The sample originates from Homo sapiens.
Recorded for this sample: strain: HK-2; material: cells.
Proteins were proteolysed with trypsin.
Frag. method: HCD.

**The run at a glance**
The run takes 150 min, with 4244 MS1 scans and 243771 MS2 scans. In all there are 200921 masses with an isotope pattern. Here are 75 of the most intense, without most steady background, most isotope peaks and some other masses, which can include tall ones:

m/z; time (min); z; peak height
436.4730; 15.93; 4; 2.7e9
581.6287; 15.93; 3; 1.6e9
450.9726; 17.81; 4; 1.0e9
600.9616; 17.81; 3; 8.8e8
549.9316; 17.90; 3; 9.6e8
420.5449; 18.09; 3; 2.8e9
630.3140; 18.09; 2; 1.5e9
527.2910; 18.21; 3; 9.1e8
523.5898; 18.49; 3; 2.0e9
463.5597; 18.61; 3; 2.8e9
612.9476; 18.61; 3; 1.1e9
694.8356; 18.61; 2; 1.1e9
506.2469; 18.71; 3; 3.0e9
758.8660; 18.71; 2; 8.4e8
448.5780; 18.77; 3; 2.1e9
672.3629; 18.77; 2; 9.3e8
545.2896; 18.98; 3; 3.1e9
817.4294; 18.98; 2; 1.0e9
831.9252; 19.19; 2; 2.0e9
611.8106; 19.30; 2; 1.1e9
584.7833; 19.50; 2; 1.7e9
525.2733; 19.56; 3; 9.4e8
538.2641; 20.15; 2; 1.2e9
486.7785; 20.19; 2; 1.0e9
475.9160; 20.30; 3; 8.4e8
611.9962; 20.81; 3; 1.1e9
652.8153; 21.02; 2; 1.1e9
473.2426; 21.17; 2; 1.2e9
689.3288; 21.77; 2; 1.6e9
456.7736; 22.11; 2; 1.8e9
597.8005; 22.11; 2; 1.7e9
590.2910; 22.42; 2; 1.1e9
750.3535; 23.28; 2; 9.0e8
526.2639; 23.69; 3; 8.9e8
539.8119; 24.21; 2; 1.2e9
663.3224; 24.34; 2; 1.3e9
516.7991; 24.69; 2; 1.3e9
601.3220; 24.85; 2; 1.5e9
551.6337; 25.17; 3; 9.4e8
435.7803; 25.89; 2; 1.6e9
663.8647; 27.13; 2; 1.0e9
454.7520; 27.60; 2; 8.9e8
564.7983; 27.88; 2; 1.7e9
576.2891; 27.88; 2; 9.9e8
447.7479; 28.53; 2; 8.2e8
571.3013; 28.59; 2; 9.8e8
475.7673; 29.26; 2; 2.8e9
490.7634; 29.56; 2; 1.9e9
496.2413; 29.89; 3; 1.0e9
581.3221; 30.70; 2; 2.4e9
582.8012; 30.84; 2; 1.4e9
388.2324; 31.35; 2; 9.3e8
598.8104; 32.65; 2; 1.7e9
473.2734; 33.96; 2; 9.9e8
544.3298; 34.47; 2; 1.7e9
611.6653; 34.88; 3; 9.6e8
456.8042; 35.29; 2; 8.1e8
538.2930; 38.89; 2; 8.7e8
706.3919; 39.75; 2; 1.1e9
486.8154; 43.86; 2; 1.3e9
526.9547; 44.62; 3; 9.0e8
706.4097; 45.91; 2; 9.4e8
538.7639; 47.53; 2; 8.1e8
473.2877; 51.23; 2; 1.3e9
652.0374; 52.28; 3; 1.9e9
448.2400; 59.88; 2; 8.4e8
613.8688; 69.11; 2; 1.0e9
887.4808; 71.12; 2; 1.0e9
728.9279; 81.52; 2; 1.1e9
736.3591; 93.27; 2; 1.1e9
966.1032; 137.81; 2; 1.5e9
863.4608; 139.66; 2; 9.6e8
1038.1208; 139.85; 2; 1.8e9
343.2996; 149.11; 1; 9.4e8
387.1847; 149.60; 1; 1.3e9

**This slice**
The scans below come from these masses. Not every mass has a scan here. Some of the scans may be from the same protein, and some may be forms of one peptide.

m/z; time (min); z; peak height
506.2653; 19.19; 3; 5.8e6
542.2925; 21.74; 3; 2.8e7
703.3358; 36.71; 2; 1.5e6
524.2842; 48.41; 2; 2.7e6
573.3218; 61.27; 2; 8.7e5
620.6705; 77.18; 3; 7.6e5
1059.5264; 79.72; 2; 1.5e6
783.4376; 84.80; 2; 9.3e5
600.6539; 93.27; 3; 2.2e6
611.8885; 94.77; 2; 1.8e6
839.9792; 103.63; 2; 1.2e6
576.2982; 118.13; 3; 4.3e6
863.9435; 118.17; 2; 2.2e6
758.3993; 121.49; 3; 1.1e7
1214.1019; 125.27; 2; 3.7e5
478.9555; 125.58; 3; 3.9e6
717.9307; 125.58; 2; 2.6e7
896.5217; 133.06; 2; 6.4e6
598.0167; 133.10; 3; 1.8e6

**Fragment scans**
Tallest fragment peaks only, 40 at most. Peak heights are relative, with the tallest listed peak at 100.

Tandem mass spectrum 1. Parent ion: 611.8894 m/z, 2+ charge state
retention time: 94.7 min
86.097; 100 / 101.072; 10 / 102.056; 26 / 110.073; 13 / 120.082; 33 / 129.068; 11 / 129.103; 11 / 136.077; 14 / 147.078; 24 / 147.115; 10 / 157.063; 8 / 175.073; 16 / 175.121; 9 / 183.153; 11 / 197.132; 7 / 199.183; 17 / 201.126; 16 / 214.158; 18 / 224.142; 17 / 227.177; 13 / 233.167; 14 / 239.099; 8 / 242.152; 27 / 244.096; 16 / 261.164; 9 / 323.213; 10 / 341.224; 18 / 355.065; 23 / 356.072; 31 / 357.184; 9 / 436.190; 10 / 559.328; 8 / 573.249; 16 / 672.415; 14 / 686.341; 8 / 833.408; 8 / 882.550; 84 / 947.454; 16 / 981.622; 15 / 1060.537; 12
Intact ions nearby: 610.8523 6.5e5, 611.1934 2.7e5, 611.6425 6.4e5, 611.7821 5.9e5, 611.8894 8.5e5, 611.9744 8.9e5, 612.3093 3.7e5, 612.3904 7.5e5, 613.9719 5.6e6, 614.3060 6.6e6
Likeliest peptide: QLVPILIEAAR (high, 99%)
Ions assigned:
m/z 86.10: immonium L/I
m/z 101.07: a(1)
m/z 102.06: immonium E
m/z 175.12: y(1)
m/z 197.13: internal VP
m/z 199.18: internal IL-CO
m/z 214.16: a(2)
m/z 224.14: b(2)-H2O
m/z 227.18: internal IL
m/z 242.15: b(2)
m/z 323.21: b(3)-H2O
m/z 341.22: b(3)
m/z 559.33: y(5)
m/z 672.42: y(6)
m/z 882.55: y(8)
m/z 981.62: y(9)

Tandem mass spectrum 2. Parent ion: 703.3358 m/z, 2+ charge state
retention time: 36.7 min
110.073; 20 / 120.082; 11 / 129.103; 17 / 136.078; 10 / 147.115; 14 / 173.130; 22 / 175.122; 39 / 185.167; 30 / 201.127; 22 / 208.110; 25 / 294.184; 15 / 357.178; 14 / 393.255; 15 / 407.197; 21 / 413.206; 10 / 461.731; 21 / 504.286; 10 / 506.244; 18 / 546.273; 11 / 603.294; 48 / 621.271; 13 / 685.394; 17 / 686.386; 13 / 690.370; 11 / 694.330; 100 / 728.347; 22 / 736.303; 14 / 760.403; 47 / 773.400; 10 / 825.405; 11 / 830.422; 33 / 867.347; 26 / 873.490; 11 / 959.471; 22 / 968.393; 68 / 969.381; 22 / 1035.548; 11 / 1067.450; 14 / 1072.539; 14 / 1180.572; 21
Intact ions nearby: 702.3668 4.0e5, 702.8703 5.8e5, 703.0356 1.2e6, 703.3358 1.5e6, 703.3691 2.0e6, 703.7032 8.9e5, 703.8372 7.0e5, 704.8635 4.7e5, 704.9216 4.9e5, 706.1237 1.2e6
Likeliest peptide: QPLVTMDDAMER (high, 99%)
Ions assigned:
m/z 175.12: y(1)
m/z 208.11: b(2)-H2O
m/z 506.24: y(4)
m/z 621.27: y(5)
m/z 694.33: p-H2O^2
m/z 736.30: y(6)
m/z 867.35: y(7)
m/z 968.39: y(8)
m/z 1067.45: y(9)

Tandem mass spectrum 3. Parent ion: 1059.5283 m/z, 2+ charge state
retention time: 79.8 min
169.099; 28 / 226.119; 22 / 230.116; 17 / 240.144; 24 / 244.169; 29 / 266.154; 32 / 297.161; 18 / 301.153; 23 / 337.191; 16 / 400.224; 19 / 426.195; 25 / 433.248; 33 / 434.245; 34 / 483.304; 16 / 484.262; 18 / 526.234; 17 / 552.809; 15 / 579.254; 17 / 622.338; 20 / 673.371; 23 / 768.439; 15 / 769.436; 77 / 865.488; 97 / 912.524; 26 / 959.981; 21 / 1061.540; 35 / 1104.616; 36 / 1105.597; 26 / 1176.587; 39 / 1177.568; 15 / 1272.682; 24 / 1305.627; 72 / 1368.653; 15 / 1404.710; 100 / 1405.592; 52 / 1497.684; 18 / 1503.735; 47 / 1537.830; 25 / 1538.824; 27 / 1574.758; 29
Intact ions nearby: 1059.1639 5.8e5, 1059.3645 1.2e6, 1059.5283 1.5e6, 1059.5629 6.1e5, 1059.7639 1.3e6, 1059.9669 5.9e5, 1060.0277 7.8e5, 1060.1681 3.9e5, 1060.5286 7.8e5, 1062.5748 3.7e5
Likeliest peptide: EQANTAVVEDGSDC(cam)LAAVLR (fairly high, 90%)
Ions assigned:
m/z 230.12: a(2)
m/z 301.15: a(3)
m/z 526.23: b(5)-H2O
m/z 1061.54: y(10)
m/z 1176.59: y(11)
m/z 1305.63: y(12)
m/z 1503.74: y(14)
m/z 1574.76: y(15)

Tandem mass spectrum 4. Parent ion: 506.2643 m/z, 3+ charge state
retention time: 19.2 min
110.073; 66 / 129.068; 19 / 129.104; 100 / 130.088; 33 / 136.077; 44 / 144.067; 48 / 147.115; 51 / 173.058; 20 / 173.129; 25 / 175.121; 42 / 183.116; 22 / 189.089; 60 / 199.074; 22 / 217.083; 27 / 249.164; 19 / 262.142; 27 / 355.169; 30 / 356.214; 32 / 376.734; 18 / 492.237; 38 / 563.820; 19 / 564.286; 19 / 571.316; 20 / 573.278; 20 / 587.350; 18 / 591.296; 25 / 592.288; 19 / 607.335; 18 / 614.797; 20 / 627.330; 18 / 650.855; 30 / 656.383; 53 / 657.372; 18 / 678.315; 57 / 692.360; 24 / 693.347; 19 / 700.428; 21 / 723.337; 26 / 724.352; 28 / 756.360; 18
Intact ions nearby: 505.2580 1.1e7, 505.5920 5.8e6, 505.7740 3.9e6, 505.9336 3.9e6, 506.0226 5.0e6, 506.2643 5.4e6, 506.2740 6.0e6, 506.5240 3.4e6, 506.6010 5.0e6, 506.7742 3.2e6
Likeliest peptide: DTSSSTTHLAQQLK (fairly high, 90%)
Ions assigned:
m/z 110.07: immonium H
m/z 129.10: y(1)-H2O
m/z 130.09: y(1)-NH3
m/z 147.12: y(1)
m/z 189.09: a(2)
m/z 199.07: b(2)-H2O
m/z 217.08: b(2)
m/z 492.24: b(10)-H2O^2
m/z 563.82: y(10)^2
m/z 587.35: y(5)
m/z 607.34: y(11)^2
m/z 650.86: y(12)^2
m/z 692.36: y(13)-H2O^2
m/z 700.43: y(6)

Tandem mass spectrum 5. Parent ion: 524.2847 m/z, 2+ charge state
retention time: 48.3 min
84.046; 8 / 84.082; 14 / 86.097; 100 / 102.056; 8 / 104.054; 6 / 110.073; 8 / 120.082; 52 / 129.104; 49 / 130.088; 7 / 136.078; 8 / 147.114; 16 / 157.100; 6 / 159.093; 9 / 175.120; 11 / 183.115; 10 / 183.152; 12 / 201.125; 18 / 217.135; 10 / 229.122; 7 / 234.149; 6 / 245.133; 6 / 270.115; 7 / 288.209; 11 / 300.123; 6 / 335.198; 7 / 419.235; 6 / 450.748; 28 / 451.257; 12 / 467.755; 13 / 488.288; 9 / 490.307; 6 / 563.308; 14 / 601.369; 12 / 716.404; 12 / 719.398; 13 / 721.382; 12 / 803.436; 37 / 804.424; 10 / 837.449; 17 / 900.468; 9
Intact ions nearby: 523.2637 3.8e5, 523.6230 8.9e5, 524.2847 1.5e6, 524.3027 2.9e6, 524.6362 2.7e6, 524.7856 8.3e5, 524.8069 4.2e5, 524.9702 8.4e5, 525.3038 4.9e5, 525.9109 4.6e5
Likeliest peptide: FPSDLAELR (high, 99%)
Ions assigned:
m/z 84.05: immonium E-H2O
m/z 86.10: immonium L/I
m/z 102.06: immonium E
m/z 120.08: immonium F
m/z 175.12: y(1)
m/z 201.13: internal DL-CO
m/z 217.14: a(2)
m/z 229.12: internal DL
m/z 245.13: b(2)
m/z 288.21: y(2)
m/z 300.12: internal PSD
m/z 450.75: y(8)^2
m/z 488.29: y(4)
m/z 601.37: y(5)
m/z 716.40: y(6)
m/z 803.44: y(7)

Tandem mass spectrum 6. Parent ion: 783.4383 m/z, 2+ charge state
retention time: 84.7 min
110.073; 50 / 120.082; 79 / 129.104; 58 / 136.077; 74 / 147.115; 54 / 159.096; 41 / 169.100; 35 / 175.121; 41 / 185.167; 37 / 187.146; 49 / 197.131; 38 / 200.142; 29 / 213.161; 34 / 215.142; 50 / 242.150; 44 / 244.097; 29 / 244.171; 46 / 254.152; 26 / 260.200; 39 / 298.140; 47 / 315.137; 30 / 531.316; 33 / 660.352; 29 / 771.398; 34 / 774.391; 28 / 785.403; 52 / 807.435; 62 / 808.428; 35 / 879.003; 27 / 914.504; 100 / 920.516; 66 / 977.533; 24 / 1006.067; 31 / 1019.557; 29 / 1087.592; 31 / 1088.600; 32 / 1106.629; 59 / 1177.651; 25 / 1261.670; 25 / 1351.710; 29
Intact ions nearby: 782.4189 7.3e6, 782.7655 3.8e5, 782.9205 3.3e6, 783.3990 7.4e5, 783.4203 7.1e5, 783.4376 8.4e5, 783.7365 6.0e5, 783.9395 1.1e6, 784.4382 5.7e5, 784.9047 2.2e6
Likeliest peptide: LTSSASVIFEGVDIK (high, 99%)
Ions assigned:
m/z 120.08: immonium F
m/z 129.10: y(1)-H2O
m/z 147.12: y(1)
m/z 185.17: internal VI-CO
m/z 187.15: a(2)
m/z 197.13: b(2)-H2O
m/z 213.16: internal VI
m/z 215.14: b(2)
m/z 260.20: y(2)
m/z 531.32: y(5)
m/z 660.35: y(6)
m/z 807.44: y(7)
m/z 920.52: y(8)
m/z 1019.56: y(9)
m/z 1088.60: y(10)-H2O
m/z 1106.63: y(10)
m/z 1177.65: y(11)
m/z 1351.71: y(13)

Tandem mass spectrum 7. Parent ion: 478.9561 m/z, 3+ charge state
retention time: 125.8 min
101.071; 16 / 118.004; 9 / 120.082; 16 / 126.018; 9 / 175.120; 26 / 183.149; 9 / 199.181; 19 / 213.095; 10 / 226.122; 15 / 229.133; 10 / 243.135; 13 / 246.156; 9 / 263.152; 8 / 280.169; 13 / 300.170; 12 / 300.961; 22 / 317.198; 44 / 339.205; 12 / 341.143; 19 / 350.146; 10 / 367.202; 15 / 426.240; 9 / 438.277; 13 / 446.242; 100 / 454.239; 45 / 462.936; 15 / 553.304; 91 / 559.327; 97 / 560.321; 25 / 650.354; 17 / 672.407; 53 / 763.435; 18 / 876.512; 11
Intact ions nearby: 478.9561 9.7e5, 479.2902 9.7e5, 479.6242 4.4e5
Compared with scan 1, the neutral mass is about 212.08 Da heavier. Recurring here: scan 1's y(1), y(5) and y(6). Shifted by that mass: that scan's b(3) to 553.30 (b(5) here).
Likeliest peptide: DPQLVPILIEAAR (high, 99%)
Ions assigned:
m/z 101.07: immonium Q
m/z 175.12: y(1)
m/z 229.13: y(2)-NH3
m/z 243.14: internal IE
m/z 246.16: y(2)
m/z 280.17: y(5)^2
m/z 300.17: y(3)-NH3
m/z 317.20: y(3)
m/z 339.21: internal PQL
m/z 341.14: b(3)
m/z 438.28: internal PQLV
m/z 446.24: y(4)
m/z 553.30: b(5)
m/z 559.33: y(5)
m/z 650.35: b(6)
m/z 672.41: y(6)
m/z 763.44: b(7)
m/z 876.51: b(8)

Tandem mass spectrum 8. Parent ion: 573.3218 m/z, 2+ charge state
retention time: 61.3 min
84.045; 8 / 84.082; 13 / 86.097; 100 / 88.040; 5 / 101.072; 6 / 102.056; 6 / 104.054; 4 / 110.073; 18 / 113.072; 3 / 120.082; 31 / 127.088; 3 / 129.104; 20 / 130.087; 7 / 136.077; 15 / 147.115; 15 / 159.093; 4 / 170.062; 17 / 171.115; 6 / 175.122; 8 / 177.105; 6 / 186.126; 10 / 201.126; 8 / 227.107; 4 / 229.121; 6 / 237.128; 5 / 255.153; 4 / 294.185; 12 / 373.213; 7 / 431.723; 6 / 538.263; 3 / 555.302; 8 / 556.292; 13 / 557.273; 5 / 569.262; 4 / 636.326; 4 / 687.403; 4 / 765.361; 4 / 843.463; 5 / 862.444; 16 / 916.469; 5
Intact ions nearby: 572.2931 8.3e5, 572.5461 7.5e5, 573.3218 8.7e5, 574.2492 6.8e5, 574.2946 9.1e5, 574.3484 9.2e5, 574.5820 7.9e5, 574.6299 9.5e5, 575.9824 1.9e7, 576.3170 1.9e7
Likeliest peptide: IGIPEVQDFK (high, 99%)
Ions assigned:
m/z 84.05: immonium E-H2O
m/z 84.08: immonium K-NH3
m/z 86.10: immonium L/I
m/z 88.04: immonium D
m/z 101.07: immonium Q
m/z 102.06: immonium E
m/z 120.08: immonium F
m/z 129.10: y(1)-H2O
m/z 130.09: y(1)-NH3
m/z 147.12: y(1)
m/z 171.12: b(2)
m/z 201.13: internal EV-CO
m/z 227.11: internal PE
m/z 229.12: internal EV
m/z 294.19: y(2)
m/z 431.72: y(7)^2
m/z 569.26: internal PEVQD
m/z 862.44: y(7)

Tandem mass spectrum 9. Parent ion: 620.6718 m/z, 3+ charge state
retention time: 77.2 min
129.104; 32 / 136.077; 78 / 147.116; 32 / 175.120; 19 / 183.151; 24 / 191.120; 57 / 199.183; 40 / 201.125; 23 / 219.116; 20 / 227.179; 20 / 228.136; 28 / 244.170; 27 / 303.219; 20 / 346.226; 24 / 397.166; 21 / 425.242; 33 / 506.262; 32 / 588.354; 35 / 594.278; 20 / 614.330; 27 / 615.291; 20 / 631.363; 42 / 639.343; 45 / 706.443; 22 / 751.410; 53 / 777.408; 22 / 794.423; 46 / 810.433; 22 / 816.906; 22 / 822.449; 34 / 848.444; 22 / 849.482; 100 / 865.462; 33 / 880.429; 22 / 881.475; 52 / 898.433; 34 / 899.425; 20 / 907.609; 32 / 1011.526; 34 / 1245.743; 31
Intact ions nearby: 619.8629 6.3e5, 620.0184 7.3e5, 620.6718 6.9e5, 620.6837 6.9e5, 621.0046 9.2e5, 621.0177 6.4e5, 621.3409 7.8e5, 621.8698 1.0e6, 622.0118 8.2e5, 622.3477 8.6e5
Likeliest peptide: AFVC(cam)HPSVLPIYSELK (fairly high, 85%)
Ions assigned:
m/z 129.10: y(1)-H2O
m/z 136.08: immonium Y
m/z 147.12: y(1)
m/z 191.12: a(2)
m/z 219.12: b(2)
m/z 425.24: y(7)^2
m/z 506.26: b(9)^2
m/z 639.34: y(5)
m/z 848.44: b(15)-H2O^2
m/z 849.48: y(7)
m/z 880.43: b(8)-H2O
m/z 898.43: b(8)
m/z 1011.53: b(9)
m/z 1245.74: y(11)

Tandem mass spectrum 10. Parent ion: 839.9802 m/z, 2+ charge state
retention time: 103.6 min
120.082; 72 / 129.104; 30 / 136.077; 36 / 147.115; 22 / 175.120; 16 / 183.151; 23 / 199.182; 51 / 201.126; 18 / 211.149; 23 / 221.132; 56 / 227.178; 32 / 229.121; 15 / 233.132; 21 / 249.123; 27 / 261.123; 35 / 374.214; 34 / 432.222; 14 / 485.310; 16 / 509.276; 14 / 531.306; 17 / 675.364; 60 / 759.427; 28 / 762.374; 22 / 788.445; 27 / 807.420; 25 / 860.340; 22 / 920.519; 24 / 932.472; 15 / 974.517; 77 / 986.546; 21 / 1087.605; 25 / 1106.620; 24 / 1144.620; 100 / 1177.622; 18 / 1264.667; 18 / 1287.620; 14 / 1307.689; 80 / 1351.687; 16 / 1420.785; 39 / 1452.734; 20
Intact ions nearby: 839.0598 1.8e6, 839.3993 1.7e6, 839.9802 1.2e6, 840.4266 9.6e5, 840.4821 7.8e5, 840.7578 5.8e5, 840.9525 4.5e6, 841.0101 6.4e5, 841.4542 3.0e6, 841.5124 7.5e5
Relative to scan 6, this peptide measures about 113.08 Da heavier. Shared peaks include that scan's y(1), y(5), y(7), y(8), y(10) and y(13).
Likeliest peptide: ILTSSASVIFEGVDIK (high, 99%)
Ions assigned:
m/z 120.08: immonium F
m/z 129.10: y(1)-H2O
m/z 147.12: y(1)
m/z 199.18: a(2)
m/z 227.18: b(2)
m/z 531.31: y(5)
m/z 759.43: b(8)
m/z 807.42: y(7)
m/z 920.52: y(8)
m/z 1106.62: y(10)
m/z 1264.67: y(12)
m/z 1351.69: y(13)
m/z 1452.73: y(14)

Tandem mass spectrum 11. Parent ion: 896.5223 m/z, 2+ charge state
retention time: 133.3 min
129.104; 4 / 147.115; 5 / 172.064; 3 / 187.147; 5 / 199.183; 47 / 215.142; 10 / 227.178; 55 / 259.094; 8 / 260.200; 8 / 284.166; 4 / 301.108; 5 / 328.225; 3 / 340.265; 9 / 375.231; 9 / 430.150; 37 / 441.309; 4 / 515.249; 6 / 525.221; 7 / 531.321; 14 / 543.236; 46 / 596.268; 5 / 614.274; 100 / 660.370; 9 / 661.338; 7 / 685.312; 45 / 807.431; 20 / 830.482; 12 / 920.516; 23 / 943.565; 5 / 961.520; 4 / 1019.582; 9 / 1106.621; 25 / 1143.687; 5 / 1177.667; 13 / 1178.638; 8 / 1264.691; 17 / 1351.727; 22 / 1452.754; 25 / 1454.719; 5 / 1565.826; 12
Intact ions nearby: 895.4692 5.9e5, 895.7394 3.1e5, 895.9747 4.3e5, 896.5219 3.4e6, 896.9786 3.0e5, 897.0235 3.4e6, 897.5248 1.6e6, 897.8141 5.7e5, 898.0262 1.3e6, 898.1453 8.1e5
Against scan 10, this peptide measures about 113.08 Da heavier. Shared peaks include scan 10's b(2), y(1), y(7), y(8), y(10), y(12) and y(14).
Likeliest peptide: LILTSSASVIFEGVDIK (high, 99%)
Ions assigned:
m/z 129.10: y(1)-H2O
m/z 147.12: y(1)
m/z 187.15: internal LT-CO
m/z 199.18: a(2)
m/z 215.14: internal LT
m/z 227.18: b(2)
m/z 260.20: y(2)
m/z 328.23: internal ILT
m/z 340.27: b(3)
m/z 375.23: y(3)
m/z 441.31: b(4)
m/z 531.32: y(5)
m/z 660.37: y(6)
m/z 807.43: y(7)
m/z 920.52: y(8)
m/z 1019.58: y(9)
m/z 1106.62: y(10)
m/z 1177.67: y(11)
m/z 1264.69: y(12)
m/z 1351.73: y(13)
m/z 1452.75: y(14)

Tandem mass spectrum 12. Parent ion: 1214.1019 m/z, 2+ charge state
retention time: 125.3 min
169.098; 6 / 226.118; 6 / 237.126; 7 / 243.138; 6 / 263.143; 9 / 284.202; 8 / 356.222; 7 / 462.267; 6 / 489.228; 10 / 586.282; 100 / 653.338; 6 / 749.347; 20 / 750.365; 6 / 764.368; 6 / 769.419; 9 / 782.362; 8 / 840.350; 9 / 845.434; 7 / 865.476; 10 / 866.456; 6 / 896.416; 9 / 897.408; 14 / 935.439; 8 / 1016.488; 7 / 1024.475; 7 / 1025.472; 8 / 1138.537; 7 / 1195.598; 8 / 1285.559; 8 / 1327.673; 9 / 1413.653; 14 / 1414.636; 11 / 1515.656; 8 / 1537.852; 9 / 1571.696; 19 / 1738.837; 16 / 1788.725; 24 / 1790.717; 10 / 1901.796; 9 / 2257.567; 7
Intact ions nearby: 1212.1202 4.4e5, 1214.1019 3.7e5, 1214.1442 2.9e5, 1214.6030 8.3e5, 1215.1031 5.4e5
Likeliest peptide: VALLELGC(cam)GTGANFQFYPPGC(cam)R (fairly high, 90%)
Ions assigned:
m/z 243.14: internal LE
m/z 284.20: b(3)
m/z 356.22: internal LLE
m/z 489.23: y(4)
m/z 586.28: y(5)
m/z 749.35: y(6)
m/z 896.42: y(7)
m/z 1024.48: y(8)
m/z 1025.47: y(8)+i
m/z 1413.65: y(12)

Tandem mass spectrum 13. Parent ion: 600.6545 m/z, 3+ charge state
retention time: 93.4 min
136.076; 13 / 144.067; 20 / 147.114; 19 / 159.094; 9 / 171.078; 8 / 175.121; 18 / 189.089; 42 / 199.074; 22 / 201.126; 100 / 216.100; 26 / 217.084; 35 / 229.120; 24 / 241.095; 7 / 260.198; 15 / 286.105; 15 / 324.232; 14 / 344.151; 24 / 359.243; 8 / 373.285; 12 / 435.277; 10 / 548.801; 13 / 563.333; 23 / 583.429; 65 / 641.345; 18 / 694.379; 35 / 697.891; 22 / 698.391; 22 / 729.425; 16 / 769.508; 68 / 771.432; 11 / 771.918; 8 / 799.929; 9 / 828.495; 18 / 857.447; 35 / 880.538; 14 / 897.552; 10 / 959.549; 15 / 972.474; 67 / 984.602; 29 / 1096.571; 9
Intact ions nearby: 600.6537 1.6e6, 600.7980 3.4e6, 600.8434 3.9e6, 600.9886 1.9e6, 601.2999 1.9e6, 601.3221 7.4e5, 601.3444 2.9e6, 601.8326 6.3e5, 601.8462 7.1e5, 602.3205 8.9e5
Likeliest peptide: GGSGFLGQHMVEQLLAR (high, 99%)
Ions assigned:
m/z 175.12: y(1)
m/z 241.10: b(4)-H2O
m/z 359.24: y(3)
m/z 548.80: y(9)^2
m/z 641.35: y(11)^2
m/z 697.89: y(12)^2
m/z 698.39: y(12)^2+i
m/z 729.43: y(6)
m/z 771.43: y(13)^2
m/z 799.93: y(14)^2
m/z 828.50: y(7)
m/z 959.55: y(8)

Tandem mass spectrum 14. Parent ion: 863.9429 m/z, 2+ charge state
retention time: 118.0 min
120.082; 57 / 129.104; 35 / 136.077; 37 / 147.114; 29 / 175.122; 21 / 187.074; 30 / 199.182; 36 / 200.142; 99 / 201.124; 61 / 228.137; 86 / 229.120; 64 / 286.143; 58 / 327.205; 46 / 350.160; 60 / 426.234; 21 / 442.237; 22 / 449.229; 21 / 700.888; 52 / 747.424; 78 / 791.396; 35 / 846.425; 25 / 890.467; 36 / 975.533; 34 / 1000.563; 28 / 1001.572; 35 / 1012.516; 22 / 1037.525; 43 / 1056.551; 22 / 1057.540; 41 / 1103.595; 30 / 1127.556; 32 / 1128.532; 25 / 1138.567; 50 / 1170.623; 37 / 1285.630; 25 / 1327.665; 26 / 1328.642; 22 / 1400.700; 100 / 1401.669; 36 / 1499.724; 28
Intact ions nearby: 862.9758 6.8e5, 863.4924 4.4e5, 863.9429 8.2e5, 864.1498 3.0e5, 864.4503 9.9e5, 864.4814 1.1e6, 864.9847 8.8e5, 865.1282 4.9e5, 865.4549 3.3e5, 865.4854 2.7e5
Likeliest peptide: NLVDFTFVENVVHGH (high, 99%)
Ions assigned:
m/z 120.08: immonium F
m/z 200.14: a(2)
m/z 228.14: b(2)
m/z 327.21: b(3)
m/z 350.16: y(3)
m/z 442.24: b(4)
m/z 449.23: y(4)
m/z 791.40: y(7)
m/z 890.47: y(8)
m/z 1037.53: y(9)
m/z 1138.57: y(10)
m/z 1285.63: y(11)
m/z 1499.72: y(13)

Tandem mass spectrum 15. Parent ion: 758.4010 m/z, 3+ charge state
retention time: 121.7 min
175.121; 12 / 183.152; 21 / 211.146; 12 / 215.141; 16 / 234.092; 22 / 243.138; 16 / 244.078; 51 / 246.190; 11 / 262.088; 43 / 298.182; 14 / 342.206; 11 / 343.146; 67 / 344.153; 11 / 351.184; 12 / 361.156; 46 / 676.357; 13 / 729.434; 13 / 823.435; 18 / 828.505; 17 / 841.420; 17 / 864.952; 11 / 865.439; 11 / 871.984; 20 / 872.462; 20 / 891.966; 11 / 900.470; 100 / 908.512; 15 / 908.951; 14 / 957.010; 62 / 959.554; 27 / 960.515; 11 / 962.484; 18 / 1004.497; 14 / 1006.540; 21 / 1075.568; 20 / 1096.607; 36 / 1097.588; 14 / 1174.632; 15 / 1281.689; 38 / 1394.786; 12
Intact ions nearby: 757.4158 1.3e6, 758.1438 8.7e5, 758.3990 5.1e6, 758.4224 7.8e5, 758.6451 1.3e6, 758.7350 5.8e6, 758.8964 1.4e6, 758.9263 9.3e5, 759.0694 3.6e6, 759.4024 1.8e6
Relative to scan 13, the neutral mass is about 473.24 Da heavier. Recurring here: scan 13's y(1), y(6), y(7) and y(8).
Likeliest peptide: C(cam)TVIGGSGFLGQHMVEQLLAR (fairly high, 90%)
Ions assigned:
m/z 175.12: y(1)
m/z 234.09: a(2)
m/z 244.08: b(2)-H2O
m/z 262.09: b(2)
m/z 343.15: b(3)-H2O
m/z 361.16: b(3)
m/z 729.43: y(6)
m/z 828.51: y(7)
m/z 891.97: y(17)-NH3^2
m/z 900.47: y(17)^2
m/z 957.01: y(18)^2
m/z 959.55: y(8)
m/z 1006.54: y(19)^2
m/z 1096.61: y(9)
m/z 1281.69: y(11)
m/z 1394.79: y(12)
Probably co-isolated: EIVVLETLEDIDK, 2+, precursor 758.42. Ions: b(2) 243.14, b(3) 342.21, y(8) 962.48, y(9) 1075.57, y(10) 1174.63

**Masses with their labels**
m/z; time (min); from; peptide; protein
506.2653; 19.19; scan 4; DTSSSTTHLAQQLK; ANLN
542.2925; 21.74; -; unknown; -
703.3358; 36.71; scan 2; QPLVTMDDAMER; NSDHL
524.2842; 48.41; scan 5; FPSDLAELR; TMEM41A
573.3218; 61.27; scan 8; IGIPEVQDFK; MACF1
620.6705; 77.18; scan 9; AFVC(cam)HPSVLPIYSELK; SLC38A1
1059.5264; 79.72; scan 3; EQANTAVVEDGSDC(cam)LAAVLR; MACF1
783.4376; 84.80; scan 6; LTSSASVIFEGVDIK; NSDHL
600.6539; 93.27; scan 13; GGSGFLGQHMVEQLLAR; NSDHL
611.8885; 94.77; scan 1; QLVPILIEAAR; NSDHL
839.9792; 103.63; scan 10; ILTSSASVIFEGVDIK; NSDHL
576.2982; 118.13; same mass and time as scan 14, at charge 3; NLVDFTFVENVVHGH; NSDHL
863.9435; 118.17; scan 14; NLVDFTFVENVVHGH; NSDHL
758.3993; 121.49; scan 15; C(cam)TVIGGSGFLGQHMVEQLLAR; NSDHL
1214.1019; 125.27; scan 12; VALLELGC(cam)GTGANFQFYPPGC(cam)R; TMT1B
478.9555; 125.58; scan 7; DPQLVPILIEAAR; NSDHL
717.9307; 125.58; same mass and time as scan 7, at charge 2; DPQLVPILIEAAR; NSDHL
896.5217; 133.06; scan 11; LILTSSASVIFEGVDIK; NSDHL
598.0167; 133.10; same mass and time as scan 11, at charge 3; LILTSSASVIFEGVDIK; NSDHL

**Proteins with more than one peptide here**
- Scans 1, 2, 6, 7, 10, 11, 13, 14 and 15: 9 peptides of Sterol-4-alpha-carboxylate 3-dehydrogenase, decarboxylating (NSDHL, Q15738). These scans cover residues 40-60, 140-156, 208-220, 233-247 and 350-361 of its 373 residues.
- Scans 3 and 8: 2 peptides of Microtubule-actin cross-linking factor 1, isoforms 6/7 (MACF1, O94854). These scans cover residues 201-210 and 365-384 of its 3515 residues.